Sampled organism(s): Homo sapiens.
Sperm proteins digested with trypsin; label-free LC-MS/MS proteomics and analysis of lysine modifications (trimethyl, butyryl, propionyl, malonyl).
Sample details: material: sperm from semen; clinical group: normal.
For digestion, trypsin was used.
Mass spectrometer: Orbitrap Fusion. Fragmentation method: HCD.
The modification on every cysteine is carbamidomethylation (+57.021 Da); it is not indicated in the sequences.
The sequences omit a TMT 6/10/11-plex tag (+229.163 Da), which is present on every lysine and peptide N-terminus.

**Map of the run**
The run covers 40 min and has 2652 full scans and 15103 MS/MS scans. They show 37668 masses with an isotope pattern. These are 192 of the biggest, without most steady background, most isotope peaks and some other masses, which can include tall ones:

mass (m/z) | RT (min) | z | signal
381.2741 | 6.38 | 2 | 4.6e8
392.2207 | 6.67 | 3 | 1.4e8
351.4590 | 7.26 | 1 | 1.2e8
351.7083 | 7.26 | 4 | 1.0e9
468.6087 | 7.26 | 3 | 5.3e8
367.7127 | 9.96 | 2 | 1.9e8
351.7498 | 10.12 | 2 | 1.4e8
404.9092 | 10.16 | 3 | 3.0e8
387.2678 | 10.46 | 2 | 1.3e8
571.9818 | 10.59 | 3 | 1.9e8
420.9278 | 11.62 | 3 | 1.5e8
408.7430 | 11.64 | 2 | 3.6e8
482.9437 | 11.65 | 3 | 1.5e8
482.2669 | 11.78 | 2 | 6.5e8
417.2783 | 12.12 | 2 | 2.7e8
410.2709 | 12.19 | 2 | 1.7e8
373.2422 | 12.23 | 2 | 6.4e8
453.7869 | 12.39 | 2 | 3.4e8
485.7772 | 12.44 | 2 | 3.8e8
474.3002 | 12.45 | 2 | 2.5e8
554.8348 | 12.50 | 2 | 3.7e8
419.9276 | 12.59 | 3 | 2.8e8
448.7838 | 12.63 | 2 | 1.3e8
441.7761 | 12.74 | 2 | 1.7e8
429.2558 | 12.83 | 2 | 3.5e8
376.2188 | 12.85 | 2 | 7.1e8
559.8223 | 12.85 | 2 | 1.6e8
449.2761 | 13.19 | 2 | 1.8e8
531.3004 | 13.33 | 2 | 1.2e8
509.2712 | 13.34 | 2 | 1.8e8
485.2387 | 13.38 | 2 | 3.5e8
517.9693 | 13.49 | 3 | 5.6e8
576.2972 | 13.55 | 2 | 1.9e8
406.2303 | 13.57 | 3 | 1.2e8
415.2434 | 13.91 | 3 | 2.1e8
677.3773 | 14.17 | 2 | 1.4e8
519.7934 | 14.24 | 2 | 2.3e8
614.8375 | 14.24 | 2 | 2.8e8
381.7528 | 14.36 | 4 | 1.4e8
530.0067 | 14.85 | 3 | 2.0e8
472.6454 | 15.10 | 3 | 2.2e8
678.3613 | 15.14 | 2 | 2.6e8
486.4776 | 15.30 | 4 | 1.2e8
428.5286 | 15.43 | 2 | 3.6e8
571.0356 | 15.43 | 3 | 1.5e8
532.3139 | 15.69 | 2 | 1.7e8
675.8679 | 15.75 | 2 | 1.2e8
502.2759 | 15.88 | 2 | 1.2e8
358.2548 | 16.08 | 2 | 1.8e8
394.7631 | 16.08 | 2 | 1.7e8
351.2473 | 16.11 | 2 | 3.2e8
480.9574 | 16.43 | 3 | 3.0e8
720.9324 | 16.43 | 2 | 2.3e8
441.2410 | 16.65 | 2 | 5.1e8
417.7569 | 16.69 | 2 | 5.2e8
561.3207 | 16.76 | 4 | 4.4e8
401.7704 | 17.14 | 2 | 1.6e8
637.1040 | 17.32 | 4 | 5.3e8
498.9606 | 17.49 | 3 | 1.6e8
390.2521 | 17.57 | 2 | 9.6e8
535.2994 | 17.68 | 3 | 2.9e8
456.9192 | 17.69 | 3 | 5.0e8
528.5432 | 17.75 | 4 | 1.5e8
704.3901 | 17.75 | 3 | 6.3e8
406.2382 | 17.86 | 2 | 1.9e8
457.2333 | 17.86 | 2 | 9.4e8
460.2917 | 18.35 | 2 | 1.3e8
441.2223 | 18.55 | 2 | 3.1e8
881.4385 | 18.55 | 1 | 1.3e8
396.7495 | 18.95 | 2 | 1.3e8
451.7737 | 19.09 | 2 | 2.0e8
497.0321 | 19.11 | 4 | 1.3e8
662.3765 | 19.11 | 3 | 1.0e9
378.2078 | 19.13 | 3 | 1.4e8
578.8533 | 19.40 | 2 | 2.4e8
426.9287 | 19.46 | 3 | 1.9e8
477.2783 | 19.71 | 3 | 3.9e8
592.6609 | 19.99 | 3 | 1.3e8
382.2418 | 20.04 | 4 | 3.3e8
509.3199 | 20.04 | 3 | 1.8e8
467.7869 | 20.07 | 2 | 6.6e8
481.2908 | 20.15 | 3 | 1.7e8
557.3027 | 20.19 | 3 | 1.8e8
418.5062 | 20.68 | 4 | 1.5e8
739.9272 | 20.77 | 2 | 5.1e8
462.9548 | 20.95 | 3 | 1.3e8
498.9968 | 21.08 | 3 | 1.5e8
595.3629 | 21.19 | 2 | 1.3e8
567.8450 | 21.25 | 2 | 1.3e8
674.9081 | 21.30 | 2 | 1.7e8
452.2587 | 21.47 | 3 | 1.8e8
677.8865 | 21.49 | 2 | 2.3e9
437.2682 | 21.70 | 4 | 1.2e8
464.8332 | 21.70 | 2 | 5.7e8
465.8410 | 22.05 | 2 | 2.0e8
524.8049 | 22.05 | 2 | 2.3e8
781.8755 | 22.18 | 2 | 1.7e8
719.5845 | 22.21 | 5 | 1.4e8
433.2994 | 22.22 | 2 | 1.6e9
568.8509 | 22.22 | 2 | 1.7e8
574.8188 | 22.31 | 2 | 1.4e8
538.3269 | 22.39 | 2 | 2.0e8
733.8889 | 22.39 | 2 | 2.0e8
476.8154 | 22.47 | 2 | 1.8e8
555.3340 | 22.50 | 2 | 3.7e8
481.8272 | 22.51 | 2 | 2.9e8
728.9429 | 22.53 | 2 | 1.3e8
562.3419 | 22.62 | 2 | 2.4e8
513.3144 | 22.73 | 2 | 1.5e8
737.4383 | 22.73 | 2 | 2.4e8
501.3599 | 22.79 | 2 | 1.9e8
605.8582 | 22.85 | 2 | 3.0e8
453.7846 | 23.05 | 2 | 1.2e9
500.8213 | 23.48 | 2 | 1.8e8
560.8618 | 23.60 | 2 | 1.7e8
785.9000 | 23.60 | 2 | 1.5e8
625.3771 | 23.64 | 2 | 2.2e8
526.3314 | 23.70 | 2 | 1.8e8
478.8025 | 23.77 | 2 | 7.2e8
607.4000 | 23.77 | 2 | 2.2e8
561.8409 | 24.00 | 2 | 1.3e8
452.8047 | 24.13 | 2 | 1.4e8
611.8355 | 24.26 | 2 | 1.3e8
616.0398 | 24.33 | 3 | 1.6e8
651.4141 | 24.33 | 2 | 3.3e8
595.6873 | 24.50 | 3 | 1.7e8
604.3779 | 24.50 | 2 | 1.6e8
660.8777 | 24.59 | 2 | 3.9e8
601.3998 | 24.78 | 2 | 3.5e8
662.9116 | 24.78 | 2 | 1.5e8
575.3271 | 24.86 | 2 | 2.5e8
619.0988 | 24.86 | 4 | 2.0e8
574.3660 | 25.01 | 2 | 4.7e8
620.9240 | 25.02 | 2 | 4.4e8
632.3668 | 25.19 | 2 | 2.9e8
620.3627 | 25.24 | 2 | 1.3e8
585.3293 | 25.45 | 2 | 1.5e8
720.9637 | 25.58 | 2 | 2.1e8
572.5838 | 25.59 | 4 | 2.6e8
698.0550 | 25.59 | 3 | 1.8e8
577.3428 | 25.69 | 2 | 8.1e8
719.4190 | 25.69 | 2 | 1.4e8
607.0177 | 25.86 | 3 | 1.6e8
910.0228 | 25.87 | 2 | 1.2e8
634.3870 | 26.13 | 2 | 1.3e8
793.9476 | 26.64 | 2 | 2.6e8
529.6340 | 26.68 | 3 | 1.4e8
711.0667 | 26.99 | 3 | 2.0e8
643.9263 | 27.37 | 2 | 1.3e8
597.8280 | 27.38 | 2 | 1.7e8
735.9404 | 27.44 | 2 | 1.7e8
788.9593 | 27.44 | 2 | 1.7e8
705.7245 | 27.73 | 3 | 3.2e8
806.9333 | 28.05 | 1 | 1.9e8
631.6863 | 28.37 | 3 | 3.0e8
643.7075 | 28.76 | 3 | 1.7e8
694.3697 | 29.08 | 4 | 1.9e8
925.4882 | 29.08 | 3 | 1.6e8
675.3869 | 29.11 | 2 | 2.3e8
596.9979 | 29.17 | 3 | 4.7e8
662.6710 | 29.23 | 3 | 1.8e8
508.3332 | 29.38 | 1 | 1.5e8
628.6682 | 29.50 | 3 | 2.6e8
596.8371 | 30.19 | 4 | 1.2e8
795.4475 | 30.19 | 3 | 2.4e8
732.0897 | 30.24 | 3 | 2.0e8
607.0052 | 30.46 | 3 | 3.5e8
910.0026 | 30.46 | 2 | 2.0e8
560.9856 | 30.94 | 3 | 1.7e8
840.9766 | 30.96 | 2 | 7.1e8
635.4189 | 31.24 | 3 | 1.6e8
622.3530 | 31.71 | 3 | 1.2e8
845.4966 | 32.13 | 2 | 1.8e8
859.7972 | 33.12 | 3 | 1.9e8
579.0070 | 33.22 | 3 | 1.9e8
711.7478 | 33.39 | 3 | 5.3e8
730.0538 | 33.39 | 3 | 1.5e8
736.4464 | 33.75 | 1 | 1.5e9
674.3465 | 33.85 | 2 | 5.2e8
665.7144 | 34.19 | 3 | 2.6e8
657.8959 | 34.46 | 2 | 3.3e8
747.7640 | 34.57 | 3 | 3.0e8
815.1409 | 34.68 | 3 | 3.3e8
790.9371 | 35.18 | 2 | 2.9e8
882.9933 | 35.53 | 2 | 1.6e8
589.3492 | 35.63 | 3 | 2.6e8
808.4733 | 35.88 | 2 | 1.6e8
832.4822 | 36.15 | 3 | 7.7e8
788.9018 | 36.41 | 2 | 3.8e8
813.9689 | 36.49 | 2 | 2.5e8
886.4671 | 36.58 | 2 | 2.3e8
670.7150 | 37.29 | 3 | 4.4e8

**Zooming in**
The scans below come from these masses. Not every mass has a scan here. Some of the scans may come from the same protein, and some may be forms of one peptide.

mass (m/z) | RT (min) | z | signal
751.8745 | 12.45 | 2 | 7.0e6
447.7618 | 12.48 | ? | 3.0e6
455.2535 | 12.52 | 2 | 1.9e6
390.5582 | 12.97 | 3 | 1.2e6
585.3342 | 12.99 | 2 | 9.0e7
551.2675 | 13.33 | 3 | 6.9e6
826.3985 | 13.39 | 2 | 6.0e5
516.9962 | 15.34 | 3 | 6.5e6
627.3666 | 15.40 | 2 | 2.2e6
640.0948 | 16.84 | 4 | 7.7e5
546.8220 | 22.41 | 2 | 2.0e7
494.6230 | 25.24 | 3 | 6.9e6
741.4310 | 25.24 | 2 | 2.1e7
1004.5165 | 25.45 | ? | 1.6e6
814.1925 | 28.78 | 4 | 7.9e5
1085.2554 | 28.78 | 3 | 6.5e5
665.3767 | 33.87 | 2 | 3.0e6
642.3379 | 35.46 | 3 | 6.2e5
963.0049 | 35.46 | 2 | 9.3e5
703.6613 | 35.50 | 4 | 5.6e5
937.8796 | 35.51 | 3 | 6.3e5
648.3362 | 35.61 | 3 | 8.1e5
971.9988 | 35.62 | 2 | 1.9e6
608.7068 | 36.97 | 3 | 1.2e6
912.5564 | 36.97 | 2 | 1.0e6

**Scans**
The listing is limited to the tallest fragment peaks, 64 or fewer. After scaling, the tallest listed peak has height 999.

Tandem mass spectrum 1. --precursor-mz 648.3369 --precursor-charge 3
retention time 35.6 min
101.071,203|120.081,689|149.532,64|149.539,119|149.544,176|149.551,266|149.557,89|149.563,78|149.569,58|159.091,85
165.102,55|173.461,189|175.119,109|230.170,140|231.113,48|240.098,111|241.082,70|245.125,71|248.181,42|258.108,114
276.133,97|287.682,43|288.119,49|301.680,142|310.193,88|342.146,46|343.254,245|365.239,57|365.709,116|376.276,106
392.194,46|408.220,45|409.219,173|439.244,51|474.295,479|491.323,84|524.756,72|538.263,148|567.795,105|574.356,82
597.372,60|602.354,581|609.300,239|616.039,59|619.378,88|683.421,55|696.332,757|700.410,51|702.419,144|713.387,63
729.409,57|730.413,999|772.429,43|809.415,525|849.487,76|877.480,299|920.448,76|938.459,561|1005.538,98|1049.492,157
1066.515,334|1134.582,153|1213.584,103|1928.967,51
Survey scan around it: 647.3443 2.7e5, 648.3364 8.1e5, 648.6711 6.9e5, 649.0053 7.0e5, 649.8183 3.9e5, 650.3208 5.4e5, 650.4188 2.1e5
Rank 1: IMQQFQELSAEFSR, very high
Matched peaks: 101.07: immonium Q; 120.08: immonium F; 175.12: y1; 230.17: whole tag; 240.10: QE-H2O internal; 245.13: y2-NH3; 258.11: QE internal; 276.13: QF internal; 288.12: SAE internal; 343.25: b1; 392.19: y3-NH3; 409.22: y3; 474.30: b2; 524.76: y9-H2O++; 538.26: y4; 574.36: a3; 602.35: b3; 609.30: y5; 696.33: y6; 702.42: a4; 713.39: b4-NH3; 730.41: b4; 809.42: y7; 849.49: a5; 877.48: b5; 920.45: y8-H2O; 938.46: y8; 1005.54: b6; 1049.49: y9-NH3; 1066.52: y9; 1134.58: b7; 1213.58: y10

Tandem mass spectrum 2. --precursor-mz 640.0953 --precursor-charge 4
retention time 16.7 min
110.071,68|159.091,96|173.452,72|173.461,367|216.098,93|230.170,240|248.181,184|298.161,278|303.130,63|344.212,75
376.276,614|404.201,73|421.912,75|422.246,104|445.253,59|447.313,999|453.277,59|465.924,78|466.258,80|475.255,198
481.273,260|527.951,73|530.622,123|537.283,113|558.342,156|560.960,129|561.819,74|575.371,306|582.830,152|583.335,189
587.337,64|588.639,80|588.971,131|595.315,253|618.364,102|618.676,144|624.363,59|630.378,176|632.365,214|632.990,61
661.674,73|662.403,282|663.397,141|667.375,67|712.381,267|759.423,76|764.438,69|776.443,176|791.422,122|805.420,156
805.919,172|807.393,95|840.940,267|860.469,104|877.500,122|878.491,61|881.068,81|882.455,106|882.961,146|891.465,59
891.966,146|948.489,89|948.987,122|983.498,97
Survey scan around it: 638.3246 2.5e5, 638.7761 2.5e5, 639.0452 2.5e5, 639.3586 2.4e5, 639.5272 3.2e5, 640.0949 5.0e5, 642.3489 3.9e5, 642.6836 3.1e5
Rank 1: NHNPDKVCWATNSQAK, very high
Matched peaks: 110.07: immonium H; 159.09: immonium W; 216.10: TN internal; 230.17: whole tag; 298.16: b3++; 303.13: TNS internal; 344.21: b1; 376.28: y1; 404.20: b5++; 421.91: b7+++; 422.25: b7+++ 13C; 447.31: y2; 453.28: a2; 466.26: y7-NH3++; 475.26: b8+++; 481.27: b2; 537.28: b9+++; 558.34: y3-NH3; 560.96: b10+++; 575.37: y3; 582.83: b6++; 583.34: b6++ 13C; 595.32: b3; 632.37: b7++; 661.67: b13+++; 662.40: y4; 712.38: b8++; 759.42: y5-NH3; 776.44: y5; 805.42: b9++; 805.92: b9++ 13C; 807.39: b5; 840.94: b10++; 860.47: y6-NH3; 877.50: y6; 882.46: b11-H2O++; 882.96: b11-H2O++ 13C; 891.47: b11++; 948.49: b12++; 948.99: b12++ 13C

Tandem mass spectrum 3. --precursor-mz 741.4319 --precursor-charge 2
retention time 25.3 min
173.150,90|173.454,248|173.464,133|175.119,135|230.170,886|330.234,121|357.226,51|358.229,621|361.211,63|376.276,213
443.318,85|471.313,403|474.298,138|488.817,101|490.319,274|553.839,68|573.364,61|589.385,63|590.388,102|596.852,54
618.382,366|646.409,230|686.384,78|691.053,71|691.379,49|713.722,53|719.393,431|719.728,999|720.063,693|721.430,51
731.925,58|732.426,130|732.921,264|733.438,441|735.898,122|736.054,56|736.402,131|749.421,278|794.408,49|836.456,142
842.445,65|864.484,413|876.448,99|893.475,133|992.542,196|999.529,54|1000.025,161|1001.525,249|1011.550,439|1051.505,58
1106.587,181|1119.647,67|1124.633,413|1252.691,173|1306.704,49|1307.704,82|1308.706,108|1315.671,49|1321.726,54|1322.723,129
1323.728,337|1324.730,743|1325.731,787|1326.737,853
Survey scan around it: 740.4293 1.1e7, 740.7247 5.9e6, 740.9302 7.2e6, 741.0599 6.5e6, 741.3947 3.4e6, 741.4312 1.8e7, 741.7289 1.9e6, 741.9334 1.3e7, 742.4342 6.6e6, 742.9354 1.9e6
Rank 1: QLFMSGVNK, very high
Matched peaks: 230.17: whole tag; 330.23: a1; 358.23: b1; 376.28: y1; 443.32: a2; 471.31: b2; 490.32: y2; 589.39: y3; 590.39: a3; 618.38: b3; 646.41: y4; 721.43: a4; 732.43: prec-H2O++; 732.92: prec-NH3++; 733.44: y5; 749.42: b4; 836.46: b5; 864.48: y6; 876.45: b6-NH3; 893.48: b6; 992.54: b7; 1011.55: y7; 1106.59: b8; 1124.63: y8

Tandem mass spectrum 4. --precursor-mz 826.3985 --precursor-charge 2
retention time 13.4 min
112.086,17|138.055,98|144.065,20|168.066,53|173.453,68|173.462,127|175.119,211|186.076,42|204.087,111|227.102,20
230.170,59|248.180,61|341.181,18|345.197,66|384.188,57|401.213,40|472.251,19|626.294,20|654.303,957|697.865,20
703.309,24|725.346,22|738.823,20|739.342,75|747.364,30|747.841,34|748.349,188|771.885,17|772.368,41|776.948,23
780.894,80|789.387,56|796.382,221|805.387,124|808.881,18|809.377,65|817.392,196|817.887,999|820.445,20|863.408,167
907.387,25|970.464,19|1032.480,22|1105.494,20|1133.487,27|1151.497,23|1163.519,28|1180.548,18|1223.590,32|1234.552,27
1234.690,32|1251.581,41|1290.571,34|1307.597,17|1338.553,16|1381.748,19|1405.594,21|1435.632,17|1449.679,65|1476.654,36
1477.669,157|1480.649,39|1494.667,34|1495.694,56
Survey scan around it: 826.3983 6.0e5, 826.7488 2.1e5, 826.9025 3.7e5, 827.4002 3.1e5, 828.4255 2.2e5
Rank 1: DAGCRPYMAPER, high
Matched peaks: 112.09: immonium R-NH3; 175.12: y1; 227.10: PE internal; 230.17: whole tag; 345.20: b1; 384.19: y3-NH3; 401.21: y3; 472.25: y4; 626.29: b9++; 654.30: y11++; 739.34: b11++; 748.35: y6-H2O; 772.37: b5-NH3; 789.39: b5; 817.39: prec-H2O++; 817.89: prec-NH3++; 863.41: y7; 1032.48: b7-NH3; 1163.52: b8-NH3; 1180.55: b8; 1223.59: a9; 1234.55: b9-NH3; 1251.58: b9; 1290.57: y11-NH3; 1307.60: y11; 1449.68: a11; 1477.67: b11

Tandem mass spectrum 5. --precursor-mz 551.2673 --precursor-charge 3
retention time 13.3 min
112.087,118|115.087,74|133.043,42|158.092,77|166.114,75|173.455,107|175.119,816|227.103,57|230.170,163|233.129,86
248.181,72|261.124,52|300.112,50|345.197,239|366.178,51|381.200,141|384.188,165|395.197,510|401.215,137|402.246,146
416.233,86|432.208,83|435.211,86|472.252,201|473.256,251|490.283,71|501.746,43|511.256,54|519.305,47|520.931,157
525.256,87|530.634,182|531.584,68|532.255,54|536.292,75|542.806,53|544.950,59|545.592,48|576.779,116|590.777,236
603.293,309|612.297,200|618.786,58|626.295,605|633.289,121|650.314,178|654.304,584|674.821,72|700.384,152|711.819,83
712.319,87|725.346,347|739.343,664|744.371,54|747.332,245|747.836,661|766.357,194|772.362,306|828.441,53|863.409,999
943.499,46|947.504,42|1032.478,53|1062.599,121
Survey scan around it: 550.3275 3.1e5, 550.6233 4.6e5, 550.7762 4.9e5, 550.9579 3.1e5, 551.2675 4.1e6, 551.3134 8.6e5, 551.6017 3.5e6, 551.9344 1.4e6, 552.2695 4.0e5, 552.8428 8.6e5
Same neutral mass as scan 4, in a different charge state and at about the same time. Recurring here: that scan's b1, b9++, b11++, y1, y3, y4, y7 and y11++.
Rank 1: DAGCRPYMAPER, very high
Matched peaks: 112.09: immonium R-NH3; 133.04: immonium C(cam); 158.09: y1-NH3; 175.12: y1; 227.10: PE internal; 230.17: whole tag; 233.13: PY-CO internal; 261.12: PY internal; 345.20: b1; 384.19: y3-NH3; 395.20: b5++; 401.22: y3; 416.23: b2; 432.21: y7++; 435.21: b6-NH3++; 472.25: y4; 473.26: b3; 501.75: y8-NH3++; 525.26: b7++; 545.59: prec-NH3+++; 590.78: b8++; 603.29: y5; 618.79: y10++; 626.30: b9++; 633.29: b4; 654.30: y11++; 674.82: b10++; 739.34: b11++; 766.36: y6; 772.36: b5-NH3; 863.41: y7; 1032.48: b7-NH3

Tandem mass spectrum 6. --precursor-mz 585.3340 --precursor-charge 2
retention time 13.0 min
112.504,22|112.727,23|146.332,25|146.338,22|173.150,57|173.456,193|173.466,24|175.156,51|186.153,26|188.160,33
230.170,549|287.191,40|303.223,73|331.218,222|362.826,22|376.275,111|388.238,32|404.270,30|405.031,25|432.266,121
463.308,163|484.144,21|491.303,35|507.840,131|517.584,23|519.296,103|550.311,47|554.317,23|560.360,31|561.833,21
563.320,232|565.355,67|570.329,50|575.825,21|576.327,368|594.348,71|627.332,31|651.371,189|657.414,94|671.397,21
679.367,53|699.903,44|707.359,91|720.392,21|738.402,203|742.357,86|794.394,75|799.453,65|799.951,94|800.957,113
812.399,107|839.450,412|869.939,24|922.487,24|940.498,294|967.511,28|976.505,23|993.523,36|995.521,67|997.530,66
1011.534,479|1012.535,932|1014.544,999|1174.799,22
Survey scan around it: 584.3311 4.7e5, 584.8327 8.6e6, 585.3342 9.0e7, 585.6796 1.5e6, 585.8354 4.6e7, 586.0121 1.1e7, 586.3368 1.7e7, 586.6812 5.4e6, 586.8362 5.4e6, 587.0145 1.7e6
Rank 1: TTSGMSK, very high
Matched peaks: 230.17: whole tag; 303.22: a1; 331.22: b1; 376.28: y1; 404.27: a2; 432.27: b2; 463.31: y2; 491.30: a3; 519.30: b3; 594.35: y3; 651.37: y4; 679.37: a5; 707.36: b5; 720.39: y5-H2O; 738.40: y5; 794.39: b6; 839.45: y6
Probably co-isolated: QGPDDKPPSK (3+, m/z 586.01): 560.36: y3; 627.33: b4; 657.41: y4; 742.36: b5

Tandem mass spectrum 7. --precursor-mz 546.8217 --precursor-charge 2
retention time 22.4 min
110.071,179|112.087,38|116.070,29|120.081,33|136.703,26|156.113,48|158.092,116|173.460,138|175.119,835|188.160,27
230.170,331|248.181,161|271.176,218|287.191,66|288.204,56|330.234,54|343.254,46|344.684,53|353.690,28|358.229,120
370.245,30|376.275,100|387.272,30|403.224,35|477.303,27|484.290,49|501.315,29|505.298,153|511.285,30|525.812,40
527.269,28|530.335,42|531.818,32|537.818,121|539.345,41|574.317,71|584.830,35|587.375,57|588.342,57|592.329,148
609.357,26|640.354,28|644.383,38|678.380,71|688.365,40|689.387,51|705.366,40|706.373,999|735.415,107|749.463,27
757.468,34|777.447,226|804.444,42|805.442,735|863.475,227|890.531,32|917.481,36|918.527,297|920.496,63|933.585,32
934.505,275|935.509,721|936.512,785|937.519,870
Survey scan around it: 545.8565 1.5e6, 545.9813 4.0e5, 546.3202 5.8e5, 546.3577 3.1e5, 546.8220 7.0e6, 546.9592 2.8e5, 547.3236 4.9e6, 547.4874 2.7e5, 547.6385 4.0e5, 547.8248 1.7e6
Rank 1: GAFSNVLR, very high
Matched peaks: 112.09: immonium R-NH3; 120.08: immonium F; 158.09: y1-NH3; 175.12: y1; 230.17: whole tag; 271.18: y2-NH3; 287.19: b1; 288.20: y2; 330.23: a2; 358.23: b2; 370.25: y3-NH3; 387.27: y3; 477.30: a3; 484.29: y4-NH3; 501.32: y4; 505.30: b3; 537.82: prec-H2O++; 574.32: b4-H2O; 588.34: y5; 592.33: b4; 678.38: a5; 688.37: b5-H2O; 706.37: b5; 735.42: y6; 777.45: a6; 805.44: b6; 890.53: a7; 918.53: b7

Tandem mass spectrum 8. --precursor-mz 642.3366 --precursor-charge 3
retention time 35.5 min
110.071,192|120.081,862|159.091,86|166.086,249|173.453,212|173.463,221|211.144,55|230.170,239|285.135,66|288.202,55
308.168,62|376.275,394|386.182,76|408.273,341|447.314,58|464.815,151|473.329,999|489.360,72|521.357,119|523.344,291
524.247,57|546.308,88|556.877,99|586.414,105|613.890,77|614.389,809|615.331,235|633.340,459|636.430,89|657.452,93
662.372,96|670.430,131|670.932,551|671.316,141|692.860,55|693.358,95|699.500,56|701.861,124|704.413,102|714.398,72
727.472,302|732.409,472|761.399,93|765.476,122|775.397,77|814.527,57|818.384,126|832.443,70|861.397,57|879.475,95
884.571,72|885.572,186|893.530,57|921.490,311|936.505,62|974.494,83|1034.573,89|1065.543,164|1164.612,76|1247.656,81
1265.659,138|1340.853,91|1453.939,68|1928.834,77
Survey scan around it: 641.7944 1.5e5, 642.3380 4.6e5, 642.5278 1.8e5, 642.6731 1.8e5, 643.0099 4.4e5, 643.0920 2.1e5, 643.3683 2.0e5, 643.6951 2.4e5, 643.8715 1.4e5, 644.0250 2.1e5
Rank 1: QSTSVFGEVTHFPLF, very high
Matched peaks: 110.07: immonium H; 120.08: immonium F; 166.09: y1; 230.17: whole tag; 386.18: THF internal; 546.31: b3; 615.33: b4-H2O; 633.34: b4; 692.86: b11-H2O++; 701.86: b11++; 704.41: a5; 714.40: b5-H2O; 732.41: b5; 761.40: y6; 775.40: b12++; 879.48: b6; 936.51: b7; 1065.54: b8; 1164.61: b9; 1247.66: b10-H2O; 1265.66: b10

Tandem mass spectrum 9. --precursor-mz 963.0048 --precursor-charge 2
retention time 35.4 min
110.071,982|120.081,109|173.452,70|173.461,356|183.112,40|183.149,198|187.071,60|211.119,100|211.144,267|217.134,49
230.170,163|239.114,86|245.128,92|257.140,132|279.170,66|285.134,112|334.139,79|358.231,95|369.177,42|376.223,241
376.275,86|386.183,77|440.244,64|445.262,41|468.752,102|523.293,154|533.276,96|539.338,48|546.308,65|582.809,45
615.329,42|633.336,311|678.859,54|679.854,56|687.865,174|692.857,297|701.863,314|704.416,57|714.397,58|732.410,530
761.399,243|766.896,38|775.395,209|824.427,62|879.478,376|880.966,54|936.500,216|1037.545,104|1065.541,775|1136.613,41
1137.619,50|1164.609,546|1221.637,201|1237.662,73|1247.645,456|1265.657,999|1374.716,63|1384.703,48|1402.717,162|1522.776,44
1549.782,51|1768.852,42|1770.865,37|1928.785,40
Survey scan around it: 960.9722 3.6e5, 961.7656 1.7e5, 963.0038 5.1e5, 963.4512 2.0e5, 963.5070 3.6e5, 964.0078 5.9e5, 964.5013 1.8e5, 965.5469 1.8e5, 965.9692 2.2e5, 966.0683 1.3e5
Same neutral mass as scan 8, at another charge and at about the same time. The peaks in common include that scan's b6, b7, b8, b9, b10, b11++, b12++ and y6.
Rank 1: QSTSVFGEVTHFPLF, very high
Matched peaks: 110.07: immonium H; 120.08: immonium F; 183.15: PL-CO internal; 187.07: GE internal; 211.12: TH-CO internal; 211.14: PL internal; 217.13: FP-CO internal; 230.17: whole tag; 239.11: TH internal; 245.13: FP internal; 257.14: HF-CO internal; 279.17: y2; 285.13: HF internal; 334.14: FGE internal; 358.23: b1; 376.22: y3; 386.18: THF internal; 445.26: b2; 523.29: y4; 546.31: b3; 615.33: b4-H2O; 633.34: b4; 692.86: b11-H2O++; 701.86: b11++; 704.42: a5; 714.40: b5-H2O; 732.41: b5; 761.40: y6; 775.40: b12++; 879.48: b6; 936.50: b7; 1037.55: a8; 1065.54: b8; 1136.61: a9; 1137.62: a9 13C; 1164.61: b9; 1237.66: a10; 1247.65: b10-H2O; 1265.66: b10; 1374.72: a11; 1384.70: b11-H2O; 1402.72: b11; 1549.78: b12

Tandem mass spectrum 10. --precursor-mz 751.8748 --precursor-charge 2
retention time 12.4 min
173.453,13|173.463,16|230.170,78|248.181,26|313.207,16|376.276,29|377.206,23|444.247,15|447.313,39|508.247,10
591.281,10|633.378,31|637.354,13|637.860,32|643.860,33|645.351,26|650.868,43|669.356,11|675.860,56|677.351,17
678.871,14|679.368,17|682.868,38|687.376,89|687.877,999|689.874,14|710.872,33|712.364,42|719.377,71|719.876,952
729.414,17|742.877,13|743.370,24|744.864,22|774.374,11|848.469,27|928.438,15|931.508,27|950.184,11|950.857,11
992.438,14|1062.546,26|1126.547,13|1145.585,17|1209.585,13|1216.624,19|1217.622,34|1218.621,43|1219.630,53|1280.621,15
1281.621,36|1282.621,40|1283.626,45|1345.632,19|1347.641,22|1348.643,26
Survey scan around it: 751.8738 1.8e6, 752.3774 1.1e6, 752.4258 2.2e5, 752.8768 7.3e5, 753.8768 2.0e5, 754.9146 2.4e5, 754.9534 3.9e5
Rank 1: M[Oxidation]MM[Oxidation]QSGEAK, high
Matched peaks: 230.17: whole tag; 376.28: y1; 377.21: b1; 444.25: b2-CH4SO; 447.31: y2; 508.25: b2; 591.28: b3-CH4SO; 633.38: y4; 719.88: prec-CH4SO++; 742.88: prec-H2O++; 848.47: y6; 931.51: y7-CH4SO; 992.44: b7-CH4SO; 1062.55: y8-CH4SO; 1126.55: y8

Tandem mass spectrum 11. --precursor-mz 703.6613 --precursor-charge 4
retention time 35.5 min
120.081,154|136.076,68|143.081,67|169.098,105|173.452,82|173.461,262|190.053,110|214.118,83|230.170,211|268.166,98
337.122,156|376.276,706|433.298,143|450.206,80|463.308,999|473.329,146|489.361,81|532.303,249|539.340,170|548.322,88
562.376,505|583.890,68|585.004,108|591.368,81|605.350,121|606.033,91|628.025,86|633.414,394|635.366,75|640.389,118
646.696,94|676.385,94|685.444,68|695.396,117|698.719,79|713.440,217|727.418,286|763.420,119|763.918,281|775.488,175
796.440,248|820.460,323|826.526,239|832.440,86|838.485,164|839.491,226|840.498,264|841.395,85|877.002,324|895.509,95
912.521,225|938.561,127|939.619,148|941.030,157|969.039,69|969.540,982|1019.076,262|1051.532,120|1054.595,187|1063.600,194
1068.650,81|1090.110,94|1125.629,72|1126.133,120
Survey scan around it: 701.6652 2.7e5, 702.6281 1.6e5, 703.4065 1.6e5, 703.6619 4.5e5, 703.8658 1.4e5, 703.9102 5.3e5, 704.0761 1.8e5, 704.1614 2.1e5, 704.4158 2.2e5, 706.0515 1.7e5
Rank 1: LFDASSFGKDLLAGGVAAAVSK, very high
Matched peaks: 120.08: immonium F; 143.08: AA internal; 214.12: GGV internal; 230.17: whole tag; 376.28: y1; 463.31: y2; 562.38: y3; 605.35: b3; 633.41: y4; 676.39: b4; 763.42: b5; 763.92: b10++; 775.49: y6; 820.46: b11++; 832.44: b6-H2O; 877.00: b12++; 912.52: b13++; 941.03: b14++; 969.54: b15++; 1019.08: b16++; 1054.60: b17++; 1090.11: b18++; 1125.63: b19++; 1126.13: b19++ 13C

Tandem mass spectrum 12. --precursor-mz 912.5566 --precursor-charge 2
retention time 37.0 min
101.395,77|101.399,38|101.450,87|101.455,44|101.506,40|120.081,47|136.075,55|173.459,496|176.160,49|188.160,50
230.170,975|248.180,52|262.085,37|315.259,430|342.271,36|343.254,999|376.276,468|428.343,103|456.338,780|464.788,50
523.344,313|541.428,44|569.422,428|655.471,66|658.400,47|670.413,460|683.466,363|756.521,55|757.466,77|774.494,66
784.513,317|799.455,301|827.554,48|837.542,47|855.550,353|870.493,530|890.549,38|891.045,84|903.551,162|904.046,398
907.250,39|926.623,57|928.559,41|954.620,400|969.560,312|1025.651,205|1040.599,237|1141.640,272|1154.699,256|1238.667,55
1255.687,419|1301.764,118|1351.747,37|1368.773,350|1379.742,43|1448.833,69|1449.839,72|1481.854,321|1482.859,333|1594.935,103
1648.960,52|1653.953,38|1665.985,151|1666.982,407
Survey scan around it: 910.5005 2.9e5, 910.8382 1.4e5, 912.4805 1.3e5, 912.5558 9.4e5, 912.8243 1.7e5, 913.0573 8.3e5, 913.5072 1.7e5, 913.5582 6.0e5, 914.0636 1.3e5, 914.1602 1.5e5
Rank 1: IILNTAVAEFFK, very high
Matched peaks: 120.08: immonium F; 230.17: whole tag; 315.26: a1; 343.25: b1; 376.28: y1; 428.34: a2; 456.34: b2; 523.34: y2; 541.43: a3; 569.42: b3; 655.47: a4; 670.41: y3; 683.47: b4; 756.52: a5; 784.51: b5; 799.46: y4; 827.55: a6; 837.54: b6-H2O; 855.55: b6; 870.49: y5; 903.55: prec-H2O++; 904.05: prec-NH3++; 926.62: a7; 954.62: b7; 969.56: y6; 1025.65: b8; 1040.60: y7; 1141.64: y8; 1154.70: b9; 1238.67: y9-NH3; 1255.69: y9; 1301.76: b10; 1351.75: y10-NH3; 1368.77: y10; 1448.83: b11; 1449.84: b11 13C; 1481.85: y11; 1482.86: y11 13C

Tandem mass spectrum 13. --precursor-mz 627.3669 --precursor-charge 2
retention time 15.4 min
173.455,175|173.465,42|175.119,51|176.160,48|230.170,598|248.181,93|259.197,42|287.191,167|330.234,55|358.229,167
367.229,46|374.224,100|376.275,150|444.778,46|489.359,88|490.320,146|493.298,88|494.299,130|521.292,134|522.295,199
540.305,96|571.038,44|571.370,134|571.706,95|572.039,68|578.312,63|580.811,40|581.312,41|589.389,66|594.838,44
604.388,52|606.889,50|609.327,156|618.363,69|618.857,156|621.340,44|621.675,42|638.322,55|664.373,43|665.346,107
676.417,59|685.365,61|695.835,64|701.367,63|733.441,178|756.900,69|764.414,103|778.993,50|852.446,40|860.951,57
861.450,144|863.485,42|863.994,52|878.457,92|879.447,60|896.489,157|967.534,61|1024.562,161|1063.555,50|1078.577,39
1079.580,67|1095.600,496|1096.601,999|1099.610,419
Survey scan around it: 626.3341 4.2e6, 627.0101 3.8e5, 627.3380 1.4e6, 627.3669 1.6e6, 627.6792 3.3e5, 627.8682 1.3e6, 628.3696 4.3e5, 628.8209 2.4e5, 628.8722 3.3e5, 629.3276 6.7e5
Rank 1: GAYGSVNK, very high
Matched peaks: 230.17: whole tag; 259.20: a1; 287.19: b1; 330.23: a2; 358.23: b2; 376.28: y1; 490.32: y2; 493.30: a3; 521.29: b3; 578.31: b4; 589.39: y3; 618.36: prec-H2O++; 618.86: prec-NH3++; 665.35: b5; 676.42: y4; 733.44: y5; 764.41: b6; 878.46: b7; 967.53: y7

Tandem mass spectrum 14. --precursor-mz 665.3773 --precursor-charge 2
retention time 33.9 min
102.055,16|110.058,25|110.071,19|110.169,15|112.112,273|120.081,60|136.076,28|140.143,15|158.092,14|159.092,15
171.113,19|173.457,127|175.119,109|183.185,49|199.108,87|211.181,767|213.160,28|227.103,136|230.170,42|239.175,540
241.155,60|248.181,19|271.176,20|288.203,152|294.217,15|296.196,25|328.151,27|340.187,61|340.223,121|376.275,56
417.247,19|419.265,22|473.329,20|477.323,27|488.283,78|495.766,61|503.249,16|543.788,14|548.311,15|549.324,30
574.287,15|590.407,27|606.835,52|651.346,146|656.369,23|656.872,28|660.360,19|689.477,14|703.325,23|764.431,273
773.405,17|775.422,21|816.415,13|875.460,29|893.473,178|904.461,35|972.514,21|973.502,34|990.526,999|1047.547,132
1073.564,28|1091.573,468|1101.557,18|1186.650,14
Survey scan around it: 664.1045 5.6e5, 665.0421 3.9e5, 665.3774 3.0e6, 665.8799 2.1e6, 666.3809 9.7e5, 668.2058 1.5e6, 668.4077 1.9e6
Rank 1: unidentified
A peptide near this m/z would explain some peaks: TFAPEEISAMVLTK (3+, m/z 665.71): 376.28: y1; 477.32: y2; 549.32: b3; 590.41: y3; 689.48: y4; 775.42: b5; 904.46: b6

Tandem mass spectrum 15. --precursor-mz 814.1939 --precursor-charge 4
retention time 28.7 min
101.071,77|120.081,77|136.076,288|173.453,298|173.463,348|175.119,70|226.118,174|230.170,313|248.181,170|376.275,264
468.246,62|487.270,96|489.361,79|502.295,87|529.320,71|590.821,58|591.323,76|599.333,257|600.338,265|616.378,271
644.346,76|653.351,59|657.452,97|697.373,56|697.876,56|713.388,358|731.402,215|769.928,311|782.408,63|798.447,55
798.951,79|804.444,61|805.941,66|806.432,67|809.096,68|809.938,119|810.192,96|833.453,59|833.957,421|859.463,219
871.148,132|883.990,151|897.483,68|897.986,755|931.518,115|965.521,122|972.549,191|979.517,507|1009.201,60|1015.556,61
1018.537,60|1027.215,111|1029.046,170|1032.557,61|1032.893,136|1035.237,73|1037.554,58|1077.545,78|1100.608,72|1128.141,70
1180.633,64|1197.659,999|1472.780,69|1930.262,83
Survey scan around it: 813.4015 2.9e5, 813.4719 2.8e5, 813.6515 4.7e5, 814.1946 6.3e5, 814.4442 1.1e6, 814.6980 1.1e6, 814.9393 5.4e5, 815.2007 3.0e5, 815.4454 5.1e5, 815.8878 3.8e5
Rank 1: EQPEKEPELQQYVPQLQN[Deamidated]NTILR, very high
Matched peaks: 101.07: immonium Q; 136.08: immonium Y; 175.12: y1; 226.12: QP internal; 230.17: whole tag; 468.25: PELQ internal; 487.27: b2; 590.82: y10-NH3++; 591.32: y10-NH3++ 13C; 599.33: y10++; 600.34: b6++; 616.38: y5; 713.39: b8++; 731.40: y6; 769.93: b9++; 809.94: prec-NH3++++; 810.19: prec-NH3++++ 13C; 833.96: b10++; 859.46: y7; 897.99: b11++; 972.55: y8; 979.52: b12++; 1029.05: b13++; 1100.61: y9; 1180.63: y10-NH3; 1197.66: y10

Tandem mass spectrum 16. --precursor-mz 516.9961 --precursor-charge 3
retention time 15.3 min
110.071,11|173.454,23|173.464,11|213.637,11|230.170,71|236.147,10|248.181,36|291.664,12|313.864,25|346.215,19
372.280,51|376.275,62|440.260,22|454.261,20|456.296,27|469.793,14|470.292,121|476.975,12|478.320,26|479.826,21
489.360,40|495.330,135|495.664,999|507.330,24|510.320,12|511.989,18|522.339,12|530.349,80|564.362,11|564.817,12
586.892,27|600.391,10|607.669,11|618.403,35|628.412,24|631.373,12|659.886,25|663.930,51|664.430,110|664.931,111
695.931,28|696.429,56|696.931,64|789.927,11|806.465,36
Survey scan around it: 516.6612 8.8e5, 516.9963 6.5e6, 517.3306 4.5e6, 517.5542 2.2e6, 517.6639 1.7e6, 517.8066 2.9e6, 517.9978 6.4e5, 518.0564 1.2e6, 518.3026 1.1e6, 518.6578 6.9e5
Rank 1: M[Oxidation]ITAKPGK, high
Matched peaks: 230.17: whole tag; 376.28: y1; 479.83: y5++; 495.66: prec-CH4SO+++; 510.32: b5++; 530.35: y3; 586.89: y7++

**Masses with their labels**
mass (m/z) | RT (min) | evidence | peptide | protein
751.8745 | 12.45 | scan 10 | M[Oxidation]MM[Oxidation]QSGEAK | SLC25A31
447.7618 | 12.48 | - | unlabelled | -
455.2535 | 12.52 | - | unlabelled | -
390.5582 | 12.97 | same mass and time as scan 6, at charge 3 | TTSGMSK | CABYR
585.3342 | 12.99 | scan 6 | TTSGMSK | CABYR
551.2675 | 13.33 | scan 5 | DAGCRPYMAPER | MAP2K4
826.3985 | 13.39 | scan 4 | DAGCRPYMAPER | MAP2K4
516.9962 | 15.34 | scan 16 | M[Oxidation]ITAKPGK | PRKRA
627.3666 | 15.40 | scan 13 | GAYGSVNK | MAP2K4
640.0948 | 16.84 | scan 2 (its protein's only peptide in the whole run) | NHNPDKVCWATNSQAK | FAM24A (rests on one peptide)
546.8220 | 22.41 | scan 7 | GAFSNVLR | SLC25A31
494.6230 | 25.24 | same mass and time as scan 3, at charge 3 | QLFMSGVNK | SLC25A31
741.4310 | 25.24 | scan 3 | QLFMSGVNK | SLC25A31
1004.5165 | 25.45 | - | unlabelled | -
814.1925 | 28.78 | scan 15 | EQPEKEPELQQYVPQLQN[Deamidated]NTILR | EIF3A
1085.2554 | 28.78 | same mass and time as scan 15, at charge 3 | EQPEKEPELQQYVPQLQN[Deamidated]NTILR | EIF3A
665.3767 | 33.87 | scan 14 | unlabelled | -
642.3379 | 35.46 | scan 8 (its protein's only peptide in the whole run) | QSTSVFGEVTHFPLF | SPMAP1 (rests on one peptide)
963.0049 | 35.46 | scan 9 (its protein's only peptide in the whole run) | QSTSVFGEVTHFPLF | SPMAP1 (rests on one peptide)
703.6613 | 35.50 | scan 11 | LFDASSFGKDLLAGGVAAAVSK | SLC25A31
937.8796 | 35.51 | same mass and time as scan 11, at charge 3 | LFDASSFGKDLLAGGVAAAVSK | SLC25A31
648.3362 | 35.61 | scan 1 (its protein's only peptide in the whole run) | IMQQFQELSAEFSR | SMCR8 (rests on one peptide)
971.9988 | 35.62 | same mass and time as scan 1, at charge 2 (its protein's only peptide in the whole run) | IMQQFQELSAEFSR | SMCR8 (rests on one peptide)
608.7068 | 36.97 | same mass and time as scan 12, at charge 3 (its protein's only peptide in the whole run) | IILNTAVAEFFK | CNOT10 (rests on one peptide)
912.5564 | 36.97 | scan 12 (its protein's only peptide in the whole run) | IILNTAVAEFFK | CNOT10 (rests on one peptide)

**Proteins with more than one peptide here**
- Scans 3, 7, 10 and 11: 4 peptides of ADP/ATP translocase 4 (SLC25A31, Q9H0C2). These scans cover residues 14-35, 109-117, 250-258 and 283-290 of its 315 residues.
- Scans 4, 5 and 13: 2 peptides of Dual specificity mitogen-activated protein kinase kinase 4 (MAP2K4, P45985). These scans cover residues 111-118 and 263-274 of its 399 residues.